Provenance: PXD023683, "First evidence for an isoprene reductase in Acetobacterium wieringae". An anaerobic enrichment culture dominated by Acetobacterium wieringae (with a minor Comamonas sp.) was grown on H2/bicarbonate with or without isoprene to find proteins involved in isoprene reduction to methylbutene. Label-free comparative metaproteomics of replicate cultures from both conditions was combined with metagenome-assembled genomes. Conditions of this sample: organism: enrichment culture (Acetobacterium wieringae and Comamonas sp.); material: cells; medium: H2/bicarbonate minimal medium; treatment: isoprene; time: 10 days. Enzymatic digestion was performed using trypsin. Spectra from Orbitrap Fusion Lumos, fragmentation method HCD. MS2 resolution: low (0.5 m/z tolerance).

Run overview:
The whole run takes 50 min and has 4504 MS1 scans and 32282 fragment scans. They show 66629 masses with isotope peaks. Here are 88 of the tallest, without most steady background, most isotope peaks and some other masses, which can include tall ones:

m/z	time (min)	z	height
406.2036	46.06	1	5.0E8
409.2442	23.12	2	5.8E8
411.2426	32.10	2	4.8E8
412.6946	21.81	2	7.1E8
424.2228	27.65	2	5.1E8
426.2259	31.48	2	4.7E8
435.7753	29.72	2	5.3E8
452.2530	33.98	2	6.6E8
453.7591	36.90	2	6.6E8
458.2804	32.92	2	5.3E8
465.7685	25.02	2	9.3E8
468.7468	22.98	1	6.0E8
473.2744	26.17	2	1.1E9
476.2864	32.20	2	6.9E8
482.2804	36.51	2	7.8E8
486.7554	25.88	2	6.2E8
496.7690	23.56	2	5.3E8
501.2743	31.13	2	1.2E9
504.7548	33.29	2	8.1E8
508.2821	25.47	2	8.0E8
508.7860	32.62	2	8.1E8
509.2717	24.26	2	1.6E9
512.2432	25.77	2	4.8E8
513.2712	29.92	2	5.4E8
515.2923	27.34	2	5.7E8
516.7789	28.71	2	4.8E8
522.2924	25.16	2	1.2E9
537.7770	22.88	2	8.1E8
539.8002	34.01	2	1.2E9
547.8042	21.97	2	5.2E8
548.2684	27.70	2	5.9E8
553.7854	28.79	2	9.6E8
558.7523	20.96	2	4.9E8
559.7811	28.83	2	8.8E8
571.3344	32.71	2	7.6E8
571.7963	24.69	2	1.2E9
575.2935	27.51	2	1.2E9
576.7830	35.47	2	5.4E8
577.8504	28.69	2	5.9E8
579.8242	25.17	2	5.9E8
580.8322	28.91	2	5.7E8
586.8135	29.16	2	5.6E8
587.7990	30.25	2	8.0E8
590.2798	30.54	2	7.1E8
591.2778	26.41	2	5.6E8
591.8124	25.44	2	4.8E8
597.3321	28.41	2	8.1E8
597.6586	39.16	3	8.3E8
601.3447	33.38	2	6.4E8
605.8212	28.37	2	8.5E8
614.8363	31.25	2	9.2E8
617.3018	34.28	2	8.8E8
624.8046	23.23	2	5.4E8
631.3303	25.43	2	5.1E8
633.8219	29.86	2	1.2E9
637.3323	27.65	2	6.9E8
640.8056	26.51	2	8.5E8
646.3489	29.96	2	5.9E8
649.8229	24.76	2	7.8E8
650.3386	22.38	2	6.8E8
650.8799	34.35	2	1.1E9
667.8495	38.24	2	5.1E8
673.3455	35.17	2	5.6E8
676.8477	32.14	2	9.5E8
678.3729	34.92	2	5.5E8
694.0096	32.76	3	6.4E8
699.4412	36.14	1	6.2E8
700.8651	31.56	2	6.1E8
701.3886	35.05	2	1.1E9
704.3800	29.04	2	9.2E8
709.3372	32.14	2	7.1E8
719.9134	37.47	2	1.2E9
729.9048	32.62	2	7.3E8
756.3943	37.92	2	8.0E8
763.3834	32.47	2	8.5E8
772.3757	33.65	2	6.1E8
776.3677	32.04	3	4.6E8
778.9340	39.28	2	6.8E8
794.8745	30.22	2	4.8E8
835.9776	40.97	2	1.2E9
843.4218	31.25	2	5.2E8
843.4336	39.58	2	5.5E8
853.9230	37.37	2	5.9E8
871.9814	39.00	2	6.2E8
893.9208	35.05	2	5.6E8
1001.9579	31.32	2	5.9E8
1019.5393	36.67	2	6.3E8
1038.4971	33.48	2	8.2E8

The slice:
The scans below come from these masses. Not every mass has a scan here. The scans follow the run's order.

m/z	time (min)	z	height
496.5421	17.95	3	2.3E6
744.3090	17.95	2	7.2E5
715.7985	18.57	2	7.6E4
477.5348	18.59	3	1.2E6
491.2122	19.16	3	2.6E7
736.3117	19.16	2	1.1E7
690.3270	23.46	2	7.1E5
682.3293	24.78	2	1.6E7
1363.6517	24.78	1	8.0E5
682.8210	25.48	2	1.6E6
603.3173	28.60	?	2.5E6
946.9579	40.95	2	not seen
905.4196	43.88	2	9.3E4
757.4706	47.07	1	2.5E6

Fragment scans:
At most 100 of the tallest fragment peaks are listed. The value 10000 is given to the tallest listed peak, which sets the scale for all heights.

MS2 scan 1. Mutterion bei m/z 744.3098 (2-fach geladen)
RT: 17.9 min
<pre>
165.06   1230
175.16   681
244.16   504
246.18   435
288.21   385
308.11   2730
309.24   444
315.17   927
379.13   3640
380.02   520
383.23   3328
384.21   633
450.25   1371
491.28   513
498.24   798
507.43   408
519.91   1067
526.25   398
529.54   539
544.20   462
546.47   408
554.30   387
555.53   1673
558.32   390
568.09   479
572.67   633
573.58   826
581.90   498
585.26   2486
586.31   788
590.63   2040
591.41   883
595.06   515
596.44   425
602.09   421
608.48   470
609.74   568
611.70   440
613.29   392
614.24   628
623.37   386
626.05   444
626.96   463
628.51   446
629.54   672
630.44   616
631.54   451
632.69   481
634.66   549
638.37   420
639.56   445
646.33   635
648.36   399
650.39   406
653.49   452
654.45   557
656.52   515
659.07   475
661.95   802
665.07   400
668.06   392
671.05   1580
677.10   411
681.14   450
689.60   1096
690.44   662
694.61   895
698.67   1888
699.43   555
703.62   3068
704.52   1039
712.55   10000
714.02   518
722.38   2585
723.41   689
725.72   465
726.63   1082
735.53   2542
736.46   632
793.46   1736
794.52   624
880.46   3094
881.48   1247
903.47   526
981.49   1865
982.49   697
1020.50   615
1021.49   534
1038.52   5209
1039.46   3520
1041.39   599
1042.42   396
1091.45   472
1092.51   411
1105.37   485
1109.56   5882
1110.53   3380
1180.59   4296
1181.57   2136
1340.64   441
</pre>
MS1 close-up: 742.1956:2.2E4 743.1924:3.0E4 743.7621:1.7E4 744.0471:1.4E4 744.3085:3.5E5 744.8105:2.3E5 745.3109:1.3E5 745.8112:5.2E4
Leading candidate: M(+15.99)C(+57.02)AAGTSAHSDHAR [secure, 99%]
Annotation:
- 175.16: y1
- 246.18: y2
- 383.23: y3
- 498.24: y4
- 585.26: y5
- 722.38: y6
- 793.46: y7
- 880.46: y8
- 981.49: y9
- 491.28: y9++
- 1038.52: y10
- 519.91: y10++
- 1109.56: y11
- 555.53: y11++
- 1180.59: y12
- 1340.64: y13
- 671.05: y13++
- 308.11: b2
- 379.13: b3
- 450.25: b4
- 903.47: b9
- 1105.37: b11
- 1020.50: y10-H2O
- 1091.45: y11-H2O
- 661.95: y13-H2O++
- 735.53: precursor-H2O++
- 380.02: b3 isotope
- 384.21: y3 isotope
- 586.31: y5 isotope
- 723.41: y6 isotope
- 794.52: y7 isotope
- 881.48: y8 isotope
- 982.49: y9 isotope
- 1039.46: y10 isotope
- 1110.53: y11 isotope
- 1181.57: y12 isotope

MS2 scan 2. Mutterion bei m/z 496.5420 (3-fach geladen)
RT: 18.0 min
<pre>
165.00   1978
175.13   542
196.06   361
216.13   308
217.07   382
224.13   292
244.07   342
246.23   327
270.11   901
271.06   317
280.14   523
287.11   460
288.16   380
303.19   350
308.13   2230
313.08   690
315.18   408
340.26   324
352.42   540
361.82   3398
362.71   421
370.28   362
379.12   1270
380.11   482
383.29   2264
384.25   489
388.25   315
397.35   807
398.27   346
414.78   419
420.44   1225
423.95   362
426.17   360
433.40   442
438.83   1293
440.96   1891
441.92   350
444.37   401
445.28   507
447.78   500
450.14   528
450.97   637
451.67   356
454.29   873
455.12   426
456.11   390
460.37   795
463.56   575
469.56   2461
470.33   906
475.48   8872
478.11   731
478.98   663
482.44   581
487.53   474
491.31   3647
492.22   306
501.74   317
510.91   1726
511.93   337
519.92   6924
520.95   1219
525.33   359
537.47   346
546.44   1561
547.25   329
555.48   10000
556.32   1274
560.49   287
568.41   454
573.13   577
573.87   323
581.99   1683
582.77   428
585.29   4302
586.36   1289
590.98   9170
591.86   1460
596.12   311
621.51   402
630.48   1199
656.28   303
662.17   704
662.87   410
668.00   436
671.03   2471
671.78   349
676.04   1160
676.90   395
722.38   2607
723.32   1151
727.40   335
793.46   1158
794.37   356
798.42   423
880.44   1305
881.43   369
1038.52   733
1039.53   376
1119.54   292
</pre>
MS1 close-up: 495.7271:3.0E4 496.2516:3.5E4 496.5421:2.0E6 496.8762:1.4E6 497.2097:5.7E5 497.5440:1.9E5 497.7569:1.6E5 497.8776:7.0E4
The same neutral mass as scan 1, in a different charge state and at about the same time. Shared peaks include scan 1's y6, y7, y8, y9++, y10, y10++, y11++ and y13++.
Leading candidate: M(+15.99)C(+57.02)AAGTSAHSDHAR [secure, 99%]
Annotation:
- 175.13: y1
- 246.23: y2
- 383.29: y3
- 585.29: y5
- 722.38: y6
- 361.82: y6++
- 793.46: y7
- 397.35: y7++
- 880.44: y8
- 440.96: y8++
- 491.31: y9++
- 1038.52: y10
- 519.92: y10++
- 555.48: y11++
- 590.98: y12++
- 671.03: y13++
- 308.13: b2
- 379.12: b3
- 450.14: b4
- 438.83: b13+++
- 510.91: y10-H2O++
- 546.44: y11-H2O++
- 581.99: y12-H2O++
- 280.14: a2
- 384.25: y3 isotope
- 586.36: y5 isotope
- 723.32: y6 isotope
- 794.37: y7 isotope
- 881.43: y8 isotope
- 1039.53: y10 isotope

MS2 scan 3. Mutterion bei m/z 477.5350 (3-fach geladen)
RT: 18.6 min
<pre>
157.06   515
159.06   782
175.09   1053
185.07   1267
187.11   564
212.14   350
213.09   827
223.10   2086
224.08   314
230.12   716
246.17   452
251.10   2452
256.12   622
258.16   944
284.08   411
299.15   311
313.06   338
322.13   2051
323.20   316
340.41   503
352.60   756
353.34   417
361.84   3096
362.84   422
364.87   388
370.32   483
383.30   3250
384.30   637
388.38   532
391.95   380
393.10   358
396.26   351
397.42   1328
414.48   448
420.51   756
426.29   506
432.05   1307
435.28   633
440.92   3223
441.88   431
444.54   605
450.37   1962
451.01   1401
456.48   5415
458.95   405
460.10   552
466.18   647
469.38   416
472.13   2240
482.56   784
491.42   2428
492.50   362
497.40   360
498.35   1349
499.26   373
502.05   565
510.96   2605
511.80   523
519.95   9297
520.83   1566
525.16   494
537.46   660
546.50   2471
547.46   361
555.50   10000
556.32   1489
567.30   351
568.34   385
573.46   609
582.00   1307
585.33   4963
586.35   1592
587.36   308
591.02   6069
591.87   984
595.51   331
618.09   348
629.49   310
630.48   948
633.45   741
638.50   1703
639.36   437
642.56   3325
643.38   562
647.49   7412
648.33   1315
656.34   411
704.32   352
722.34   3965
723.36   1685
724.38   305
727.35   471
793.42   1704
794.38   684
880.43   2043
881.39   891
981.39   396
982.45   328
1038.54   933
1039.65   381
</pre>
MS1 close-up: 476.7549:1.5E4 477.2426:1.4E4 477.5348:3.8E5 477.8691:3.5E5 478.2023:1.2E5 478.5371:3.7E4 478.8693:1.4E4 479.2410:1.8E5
Against scan 2, this peptide measures about 57.02 Da lighter. Recurring here: that scan's y7++, y8, y8++, y9++, y10, y10++, y11++ and y12++. Shifted by that mass, divided by the ion's charge: scan 2's b2 to 251.10, b3 to 322.13, y13++ to 642.56.
Leading candidate: M(+15.99)CAAGTSAHSDHAR [secure, 99%]
Annotation:
- 175.09: y1
- 246.17: y2
- 383.30: y3
- 498.35: y4
- 585.33: y5
- 722.34: y6
- 361.84: y6++
- 793.42: y7
- 397.42: y7++
- 880.43: y8
- 440.92: y8++
- 981.39: y9
- 491.42: y9++
- 1038.54: y10
- 519.95: y10++
- 555.50: y11++
- 591.02: y12++
- 642.56: y13++
- 251.10: b2
- 322.13: b3
- 567.30: y5-H2O
- 568.34: y5-NH3
- 704.32: y6-H2O
- 510.96: y10-H2O++
- 546.50: y11-H2O++
- 582.00: y12-H2O++
- 223.10: a2
- 384.30: y3 isotope
- 499.26: y4 isotope
- 586.35: y5 isotope
- 723.36: y6 isotope
- 794.38: y7 isotope
- 881.39: y8 isotope
- 1039.65: y10 isotope

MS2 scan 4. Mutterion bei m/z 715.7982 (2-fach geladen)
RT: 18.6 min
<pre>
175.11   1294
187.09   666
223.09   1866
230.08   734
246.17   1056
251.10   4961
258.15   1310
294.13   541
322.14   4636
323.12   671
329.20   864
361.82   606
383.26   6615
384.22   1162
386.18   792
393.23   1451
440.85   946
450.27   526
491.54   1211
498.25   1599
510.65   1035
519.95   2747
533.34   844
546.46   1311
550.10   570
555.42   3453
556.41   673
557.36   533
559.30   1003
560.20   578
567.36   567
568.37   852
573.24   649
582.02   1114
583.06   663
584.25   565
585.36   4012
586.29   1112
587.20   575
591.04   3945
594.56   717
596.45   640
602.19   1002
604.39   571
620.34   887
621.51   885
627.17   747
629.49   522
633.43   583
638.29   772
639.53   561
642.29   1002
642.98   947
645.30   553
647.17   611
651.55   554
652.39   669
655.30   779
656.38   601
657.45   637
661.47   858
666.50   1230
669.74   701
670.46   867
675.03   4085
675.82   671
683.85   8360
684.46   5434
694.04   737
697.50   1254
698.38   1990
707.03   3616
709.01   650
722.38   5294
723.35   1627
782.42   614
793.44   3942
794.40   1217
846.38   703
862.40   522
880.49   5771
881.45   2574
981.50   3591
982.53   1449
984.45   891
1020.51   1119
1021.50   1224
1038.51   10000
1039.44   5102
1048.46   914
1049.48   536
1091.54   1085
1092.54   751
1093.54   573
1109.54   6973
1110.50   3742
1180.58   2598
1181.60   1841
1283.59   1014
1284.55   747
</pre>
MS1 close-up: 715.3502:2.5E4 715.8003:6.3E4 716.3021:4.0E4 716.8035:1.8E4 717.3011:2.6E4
The same neutral mass as scan 3, at another charge and at about the same time. Recurring here: scan 3's y8++, y9, y9++, y10, y10++, y11++, y12++ and y13++.
Leading candidate: M(+15.99)CAAGTSAHSDHAR [secure, 99%]
Annotation:
- 175.11: y1
- 246.17: y2
- 383.26: y3
- 498.25: y4
- 585.36: y5
- 722.38: y6
- 793.44: y7
- 880.49: y8
- 440.85: y8++
- 981.50: y9
- 491.54: y9++
- 1038.51: y10
- 519.95: y10++
- 1109.54: y11
- 555.42: y11++
- 1180.58: y12
- 591.04: y12++
- 1283.59: y13
- 642.29: y13++
- 251.10: b2
- 322.14: b3
- 393.23: b4
- 450.27: b5
- 638.29: b7
- 846.38: b9
- 1048.46: b11
- 567.36: y5-H2O
- 568.37: y5-NH3
- 862.40: y8-H2O
- 1020.51: y10-H2O
- 1021.50: y10-NH3
- 1091.54: y11-H2O
- 546.46: y11-H2O++
- 533.34: b6-H2O
- 620.34: b7-H2O
- 223.09: a2
- 294.13: a3
- 707.03: precursor-H2O++
- 384.22: y3 isotope
- 586.29: y5 isotope
- 723.35: y6 isotope
- 794.40: y7 isotope
- 881.45: y8 isotope
- 982.53: y9 isotope
- 1039.44: y10 isotope
- 1049.48: b11 isotope
- 1110.50: y11 isotope
- 1181.60: y12 isotope
- 1284.55: y13 isotope

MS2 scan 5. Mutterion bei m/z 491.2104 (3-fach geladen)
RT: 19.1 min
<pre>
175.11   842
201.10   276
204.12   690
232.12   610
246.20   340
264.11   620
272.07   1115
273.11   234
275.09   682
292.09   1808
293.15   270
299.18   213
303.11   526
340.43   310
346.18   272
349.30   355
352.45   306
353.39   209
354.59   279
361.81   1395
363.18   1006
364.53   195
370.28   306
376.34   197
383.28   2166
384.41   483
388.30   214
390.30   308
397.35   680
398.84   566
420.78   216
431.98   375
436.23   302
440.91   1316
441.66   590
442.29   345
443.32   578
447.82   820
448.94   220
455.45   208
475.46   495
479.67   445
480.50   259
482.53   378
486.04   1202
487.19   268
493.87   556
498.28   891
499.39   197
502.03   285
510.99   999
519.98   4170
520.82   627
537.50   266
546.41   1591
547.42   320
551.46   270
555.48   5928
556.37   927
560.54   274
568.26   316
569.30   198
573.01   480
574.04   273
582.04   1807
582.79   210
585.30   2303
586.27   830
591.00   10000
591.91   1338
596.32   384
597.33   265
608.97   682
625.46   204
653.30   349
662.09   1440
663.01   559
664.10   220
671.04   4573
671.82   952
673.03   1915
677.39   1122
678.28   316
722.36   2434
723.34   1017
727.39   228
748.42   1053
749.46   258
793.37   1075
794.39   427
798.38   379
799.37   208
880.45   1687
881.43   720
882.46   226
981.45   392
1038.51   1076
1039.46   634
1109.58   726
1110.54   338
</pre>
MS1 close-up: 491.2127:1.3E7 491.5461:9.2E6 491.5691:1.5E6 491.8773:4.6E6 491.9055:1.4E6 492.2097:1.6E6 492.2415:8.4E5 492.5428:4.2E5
Against scan 2, this peptide measures about 15.99 Da lighter. Recurring here: scan 2's y7++, y8, y8++, y10, y10++, y11++, y12++ and y13++. Shifted by that mass: that scan's b2 to 292.09, b3 to 363.18.
Leading candidate: MC(+57.02)AAGTSAHSDHAR [secure, 99%]
Annotation:
- 175.11: y1
- 246.20: y2
- 383.28: y3
- 498.28: y4
- 585.30: y5
- 722.36: y6
- 361.81: y6++
- 793.37: y7
- 397.35: y7++
- 880.45: y8
- 440.91: y8++
- 981.45: y9
- 1038.51: y10
- 519.98: y10++
- 1109.58: y11
- 555.48: y11++
- 591.00: y12++
- 671.04: y13++
- 447.82: y13+++
- 292.09: b2
- 363.18: b3
- 568.26: y5-NH3
- 510.99: y10-H2O++
- 546.41: y11-H2O++
- 582.04: y12-H2O++
- 264.11: a2
- 384.41: y3 isotope
- 499.39: y4 isotope
- 586.27: y5 isotope
- 723.34: y6 isotope
- 794.39: y7 isotope
- 881.43: y8 isotope
- 1039.46: y10 isotope
- 1110.54: y11 isotope

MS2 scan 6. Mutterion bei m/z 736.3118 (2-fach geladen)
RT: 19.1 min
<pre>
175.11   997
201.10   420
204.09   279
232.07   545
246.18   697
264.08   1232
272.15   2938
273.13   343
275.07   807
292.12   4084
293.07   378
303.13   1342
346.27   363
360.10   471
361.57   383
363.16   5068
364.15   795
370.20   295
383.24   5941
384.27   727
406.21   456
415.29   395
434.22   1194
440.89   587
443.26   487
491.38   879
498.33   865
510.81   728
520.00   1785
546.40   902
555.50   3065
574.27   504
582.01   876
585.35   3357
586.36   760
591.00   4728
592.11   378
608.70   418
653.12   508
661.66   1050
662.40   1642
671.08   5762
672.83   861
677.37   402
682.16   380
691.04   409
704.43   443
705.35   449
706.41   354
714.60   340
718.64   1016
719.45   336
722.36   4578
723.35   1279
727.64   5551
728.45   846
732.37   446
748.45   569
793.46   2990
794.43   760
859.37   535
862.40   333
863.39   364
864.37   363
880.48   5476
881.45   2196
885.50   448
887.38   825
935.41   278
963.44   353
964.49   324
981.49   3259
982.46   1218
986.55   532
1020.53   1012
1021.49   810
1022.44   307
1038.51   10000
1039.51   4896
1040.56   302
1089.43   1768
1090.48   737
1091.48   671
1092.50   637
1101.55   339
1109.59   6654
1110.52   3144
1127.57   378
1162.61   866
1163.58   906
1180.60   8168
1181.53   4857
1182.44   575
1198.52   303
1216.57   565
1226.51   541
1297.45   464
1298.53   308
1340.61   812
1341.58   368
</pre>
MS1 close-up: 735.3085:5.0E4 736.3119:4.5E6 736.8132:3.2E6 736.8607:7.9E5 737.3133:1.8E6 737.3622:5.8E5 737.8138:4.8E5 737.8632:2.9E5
Same neutral mass as scan 5, at another charge and at about the same time. The peaks in common include scan 5's y8++, y9, y10, y10++, y11, y11++, y12++ and y13++.
Leading candidate: MC(+57.02)AAGTSAHSDHAR [secure, 99%]
Annotation:
- 175.11: y1
- 246.18: y2
- 383.24: y3
- 498.33: y4
- 585.35: y5
- 722.36: y6
- 793.46: y7
- 880.48: y8
- 440.89: y8++
- 981.49: y9
- 1038.51: y10
- 520.00: y10++
- 1109.59: y11
- 555.50: y11++
- 1180.60: y12
- 591.00: y12++
- 1340.61: y13
- 671.08: y13++
- 292.12: b2
- 363.16: b3
- 434.22: b4
- 887.38: b9
- 1089.43: b11
- 1226.51: b12
- 1297.45: b13
- 704.43: y6-H2O
- 705.35: y6-NH3
- 862.40: y8-H2O
- 863.39: y8-NH3
- 963.44: y9-H2O
- 1020.53: y10-H2O
- 546.40: y11-H2O++
- 1162.61: y12-H2O
- 1163.58: y12-NH3
- 582.01: y12-H2O++
- 275.07: b2-NH3
- 574.27: b6-H2O
- 732.37: b8-H2O
- 264.08: a2
- 406.21: a4
- 859.37: a9
- 1198.52: a12
- 491.38: y9++ or b5
- 727.64: precursor-H2O++
- 364.15: b3 isotope
- 384.27: y3 isotope
- 586.36: y5 isotope
- 723.35: y6 isotope
- 794.43: y7 isotope
- 881.45: y8 isotope
- 982.46: y9 isotope
- 1039.51: y10 isotope
- 1090.48: b11 isotope
- 1110.52: y11 isotope
- 1181.53: y12 isotope
- 1298.53: b13 isotope
- 1341.58: y13 isotope

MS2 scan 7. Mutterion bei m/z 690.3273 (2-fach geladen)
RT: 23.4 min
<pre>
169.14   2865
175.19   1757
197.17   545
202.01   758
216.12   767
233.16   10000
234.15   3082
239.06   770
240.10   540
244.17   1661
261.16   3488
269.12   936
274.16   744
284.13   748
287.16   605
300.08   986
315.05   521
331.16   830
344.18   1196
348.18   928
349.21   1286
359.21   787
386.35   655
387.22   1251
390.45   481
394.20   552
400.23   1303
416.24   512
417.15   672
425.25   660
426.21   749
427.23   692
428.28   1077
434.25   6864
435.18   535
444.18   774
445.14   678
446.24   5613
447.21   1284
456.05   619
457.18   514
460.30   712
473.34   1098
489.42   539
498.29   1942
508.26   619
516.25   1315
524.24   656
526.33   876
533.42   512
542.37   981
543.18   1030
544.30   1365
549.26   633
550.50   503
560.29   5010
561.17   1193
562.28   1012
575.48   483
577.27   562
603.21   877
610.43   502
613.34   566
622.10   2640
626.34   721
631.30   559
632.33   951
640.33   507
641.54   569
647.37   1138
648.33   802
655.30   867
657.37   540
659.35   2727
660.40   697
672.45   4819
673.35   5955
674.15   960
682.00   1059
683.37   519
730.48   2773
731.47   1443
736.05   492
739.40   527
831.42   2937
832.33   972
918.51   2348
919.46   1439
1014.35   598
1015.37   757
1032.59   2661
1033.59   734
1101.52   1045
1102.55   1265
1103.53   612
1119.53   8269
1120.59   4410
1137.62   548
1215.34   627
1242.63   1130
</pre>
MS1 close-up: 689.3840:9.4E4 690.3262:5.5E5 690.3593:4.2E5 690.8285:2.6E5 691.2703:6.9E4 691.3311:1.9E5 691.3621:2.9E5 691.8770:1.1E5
Leading candidate: M(+15.99)ISNSTAVNPDSK [secure, 99%]
Annotation:
- 349.21: y3
- 446.24: y4
- 560.29: y5
- 659.35: y6
- 730.48: y7
- 831.42: y8
- 416.24: y8++
- 918.51: y9
- 1032.59: y10
- 1119.53: y11
- 261.16: b2
- 348.18: b3
- 549.26: b5
- 216.12: y2-H2O
- 428.28: y4-H2O
- 542.37: y5-H2O
- 543.18: y5-NH3
- 1101.52: y11-H2O
- 1102.55: y11-NH3
- 244.17: b2-NH3
- 444.18: b4-H2O
- 632.33: b6-H2O
- 233.16: a2
- 434.25: a4
- 331.16: y3-H2O or b3-NH3
- 447.21: y4 isotope
- 561.17: y5 isotope
- 660.40: y6 isotope
- 731.47: y7 isotope
- 832.33: y8 isotope
- 919.46: y9 isotope
- 1033.59: y10 isotope
- 1103.53: y11-NH3 isotope
- 1120.59: y11 isotope

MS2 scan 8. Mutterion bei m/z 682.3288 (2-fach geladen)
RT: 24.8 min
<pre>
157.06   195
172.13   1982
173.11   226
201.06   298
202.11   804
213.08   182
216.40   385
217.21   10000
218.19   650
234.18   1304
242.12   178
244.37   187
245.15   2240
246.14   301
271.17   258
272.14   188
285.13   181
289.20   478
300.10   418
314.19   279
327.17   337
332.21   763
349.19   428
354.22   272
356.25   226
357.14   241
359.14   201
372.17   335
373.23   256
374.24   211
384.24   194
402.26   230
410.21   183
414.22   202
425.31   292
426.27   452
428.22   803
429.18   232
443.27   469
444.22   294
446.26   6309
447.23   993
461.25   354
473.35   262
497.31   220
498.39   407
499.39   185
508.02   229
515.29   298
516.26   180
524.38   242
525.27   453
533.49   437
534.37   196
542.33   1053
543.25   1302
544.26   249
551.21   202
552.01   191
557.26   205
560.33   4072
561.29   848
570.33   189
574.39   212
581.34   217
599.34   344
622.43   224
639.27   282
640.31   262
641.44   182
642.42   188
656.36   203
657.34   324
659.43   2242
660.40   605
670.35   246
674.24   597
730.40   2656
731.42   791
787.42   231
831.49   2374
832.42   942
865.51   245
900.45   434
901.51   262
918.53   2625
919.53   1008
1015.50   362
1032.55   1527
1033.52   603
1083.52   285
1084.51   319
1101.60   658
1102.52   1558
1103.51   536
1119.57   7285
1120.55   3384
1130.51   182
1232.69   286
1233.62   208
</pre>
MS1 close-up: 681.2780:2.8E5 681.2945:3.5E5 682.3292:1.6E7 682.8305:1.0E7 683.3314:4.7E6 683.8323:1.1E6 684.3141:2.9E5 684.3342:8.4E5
Relative to scan 7, this peptide measures about 16.00 Da lighter. Shared peaks include that scan's y3, y5, y6, y7, y8, y9, y10 and y11. Moved by the same mass: that scan's b2 to 245.15.
Leading candidate: MISNSTAVNPDSK [secure, 99%]
Annotation:
- 234.18: y2
- 349.19: y3
- 560.33: y5
- 659.43: y6
- 730.40: y7
- 831.49: y8
- 918.53: y9
- 1032.55: y10
- 1119.57: y11
- 1232.69: y12
- 245.15: b2
- 542.33: y5-H2O
- 543.25: y5-NH3
- 1101.60: y11-H2O
- 314.19: b3-H2O
- 515.29: b5-H2O
- 787.42: b8-NH3
- 217.21: a2
- 428.22: b4-H2O or y4-H2O
- 446.26: y4 or b4
- 1102.52: y11-NH3 or a11
- 544.26: y5-NH3 isotope
- 561.29: y5 isotope
- 660.40: y6 isotope
- 731.42: y7 isotope
- 832.42: y8 isotope
- 919.53: y9 isotope
- 1033.52: y10 isotope
- 1120.55: y11 isotope
- 1233.62: y12 isotope

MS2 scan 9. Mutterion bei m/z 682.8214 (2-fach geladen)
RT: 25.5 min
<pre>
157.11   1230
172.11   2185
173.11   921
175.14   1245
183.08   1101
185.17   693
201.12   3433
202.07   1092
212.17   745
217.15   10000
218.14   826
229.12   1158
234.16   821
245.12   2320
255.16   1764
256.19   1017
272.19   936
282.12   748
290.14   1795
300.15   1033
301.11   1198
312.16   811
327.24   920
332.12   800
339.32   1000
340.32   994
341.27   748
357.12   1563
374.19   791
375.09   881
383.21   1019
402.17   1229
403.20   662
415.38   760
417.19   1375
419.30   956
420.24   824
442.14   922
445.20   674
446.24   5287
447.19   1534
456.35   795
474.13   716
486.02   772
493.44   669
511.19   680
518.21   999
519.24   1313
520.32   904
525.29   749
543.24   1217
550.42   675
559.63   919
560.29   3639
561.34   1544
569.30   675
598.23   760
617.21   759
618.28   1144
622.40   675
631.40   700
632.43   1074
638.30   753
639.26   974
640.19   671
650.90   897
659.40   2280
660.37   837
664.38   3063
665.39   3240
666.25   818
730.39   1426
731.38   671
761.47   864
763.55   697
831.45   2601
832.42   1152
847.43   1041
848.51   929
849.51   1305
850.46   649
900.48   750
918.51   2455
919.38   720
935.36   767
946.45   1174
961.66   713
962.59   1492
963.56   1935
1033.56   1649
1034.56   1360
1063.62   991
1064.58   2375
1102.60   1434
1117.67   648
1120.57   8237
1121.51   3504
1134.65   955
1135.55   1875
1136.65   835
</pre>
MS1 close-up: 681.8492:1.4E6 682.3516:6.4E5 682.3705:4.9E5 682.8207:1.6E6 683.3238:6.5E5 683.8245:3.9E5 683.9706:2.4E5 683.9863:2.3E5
Against scan 8, the neutral mass is about 0.99 Da heavier. Recurring here: that scan's b2, y2, y5, y6, y7, y8 and y9.
Leading candidate: MISN(+0.98)STAVNPDSK [secure, 99%]
Annotation:
- 234.16: y2
- 446.24: y4
- 560.29: y5
- 659.40: y6
- 730.39: y7
- 831.45: y8
- 918.51: y9
- 1033.56: y10
- 1120.57: y11
- 245.12: b2
- 447.19: b4
- 543.24: y5-NH3
- 900.48: y9-H2O
- 618.28: b6-NH3
- 217.15: a2
- 419.30: a4
- 561.34: y5 isotope
- 660.37: y6 isotope
- 731.38: y7 isotope
- 832.42: y8 isotope
- 1034.56: y10 isotope
- 1121.51: y11 isotope

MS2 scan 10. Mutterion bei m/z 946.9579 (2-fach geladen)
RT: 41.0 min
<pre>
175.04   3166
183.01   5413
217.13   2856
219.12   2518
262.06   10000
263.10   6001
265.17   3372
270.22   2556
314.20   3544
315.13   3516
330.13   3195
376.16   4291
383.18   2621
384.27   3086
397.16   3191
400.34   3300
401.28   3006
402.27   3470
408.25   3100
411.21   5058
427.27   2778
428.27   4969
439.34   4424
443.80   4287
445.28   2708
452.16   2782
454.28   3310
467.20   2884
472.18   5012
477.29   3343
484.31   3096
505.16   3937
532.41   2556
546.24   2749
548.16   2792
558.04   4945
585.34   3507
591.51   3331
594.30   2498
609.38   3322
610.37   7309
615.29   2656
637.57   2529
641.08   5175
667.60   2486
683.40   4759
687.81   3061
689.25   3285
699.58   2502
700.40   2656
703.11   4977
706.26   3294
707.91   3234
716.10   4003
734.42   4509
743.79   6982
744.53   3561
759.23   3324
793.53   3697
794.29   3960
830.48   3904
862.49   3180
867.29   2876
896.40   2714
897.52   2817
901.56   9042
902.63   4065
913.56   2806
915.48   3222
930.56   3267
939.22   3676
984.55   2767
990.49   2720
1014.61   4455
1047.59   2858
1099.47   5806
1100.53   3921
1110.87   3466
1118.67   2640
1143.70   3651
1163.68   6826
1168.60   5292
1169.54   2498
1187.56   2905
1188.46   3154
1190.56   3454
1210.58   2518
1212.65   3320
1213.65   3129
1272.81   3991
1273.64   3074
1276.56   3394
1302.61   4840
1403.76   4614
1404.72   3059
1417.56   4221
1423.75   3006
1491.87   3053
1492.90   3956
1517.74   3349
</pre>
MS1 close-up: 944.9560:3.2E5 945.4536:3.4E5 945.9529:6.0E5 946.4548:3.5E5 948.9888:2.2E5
Leading candidate: TDTTAMEEIAMNLPLSR [probable, 90%]
Annotation:
- 175.04: y1
- 262.06: y2
- 585.34: y5
- 699.58: y6
- 830.48: y7
- 901.56: y8
- 1014.61: y9
- 1143.70: y10
- 1272.81: y11
- 1403.76: y12
- 896.40: y16++
- 217.13: b2
- 472.18: y4 or b5-H2O
- 902.63: y8 isotope
- 1273.64: y11 isotope
- 1404.72: y12 isotope

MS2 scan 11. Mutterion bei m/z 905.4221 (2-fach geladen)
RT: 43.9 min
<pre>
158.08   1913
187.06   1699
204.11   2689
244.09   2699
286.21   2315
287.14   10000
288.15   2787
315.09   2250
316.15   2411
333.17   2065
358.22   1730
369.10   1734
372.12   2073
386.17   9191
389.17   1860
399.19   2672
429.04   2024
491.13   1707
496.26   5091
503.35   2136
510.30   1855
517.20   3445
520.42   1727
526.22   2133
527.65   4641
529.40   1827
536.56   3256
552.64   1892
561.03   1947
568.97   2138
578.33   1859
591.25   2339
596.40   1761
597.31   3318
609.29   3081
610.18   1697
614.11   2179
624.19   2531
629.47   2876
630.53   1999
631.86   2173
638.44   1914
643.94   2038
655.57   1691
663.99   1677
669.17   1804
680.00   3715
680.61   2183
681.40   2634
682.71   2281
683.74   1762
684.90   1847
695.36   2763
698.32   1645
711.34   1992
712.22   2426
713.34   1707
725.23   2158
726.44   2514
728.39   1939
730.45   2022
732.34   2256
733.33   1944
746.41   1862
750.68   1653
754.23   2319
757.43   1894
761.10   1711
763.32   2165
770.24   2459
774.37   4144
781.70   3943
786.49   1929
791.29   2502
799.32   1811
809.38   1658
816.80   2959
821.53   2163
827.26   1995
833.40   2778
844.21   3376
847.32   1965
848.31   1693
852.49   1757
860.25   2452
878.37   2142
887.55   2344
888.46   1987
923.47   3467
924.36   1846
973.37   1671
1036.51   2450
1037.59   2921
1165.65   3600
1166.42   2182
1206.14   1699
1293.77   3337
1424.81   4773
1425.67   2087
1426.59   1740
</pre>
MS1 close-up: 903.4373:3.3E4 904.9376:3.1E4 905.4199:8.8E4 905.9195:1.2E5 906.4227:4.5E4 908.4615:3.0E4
Leading candidate: (+43.01)-NEVMQEINEALYEGK [probable, 90%]
Annotation:
- 204.11: y2
- 333.17: y3
- 496.26: y4
- 609.29: y5
- 809.38: y7
- 923.47: y8
- 1036.51: y9
- 1165.65: y10
- 1293.77: y11
- 1424.81: y12
- 158.08: b1
- 287.14: b2
- 386.17: b3
- 517.20: b4
- 774.37: b6
- 887.55: b7
- 316.15: y3-NH3
- 369.10: b3-NH3
- 358.22: a3
- 746.41: a6
- 924.36: y8 isotope
- 1425.67: y12 isotope

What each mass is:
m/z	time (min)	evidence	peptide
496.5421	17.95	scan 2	M(+15.99)C(+57.02)AAGTSAHSDHAR
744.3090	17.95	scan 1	M(+15.99)C(+57.02)AAGTSAHSDHAR
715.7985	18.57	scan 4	M(+15.99)CAAGTSAHSDHAR
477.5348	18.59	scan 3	M(+15.99)CAAGTSAHSDHAR
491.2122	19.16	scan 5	MC(+57.02)AAGTSAHSDHAR
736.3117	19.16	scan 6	MC(+57.02)AAGTSAHSDHAR
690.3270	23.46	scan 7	M(+15.99)ISNSTAVNPDSK
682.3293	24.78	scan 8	MISNSTAVNPDSK
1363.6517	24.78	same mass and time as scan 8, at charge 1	MISNSTAVNPDSK
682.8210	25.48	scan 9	MISN(+0.98)STAVNPDSK
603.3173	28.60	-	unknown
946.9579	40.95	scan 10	TDTTAMEEIAMNLPLSR
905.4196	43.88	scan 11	(+43.01)-NEVMQEINEALYEGK
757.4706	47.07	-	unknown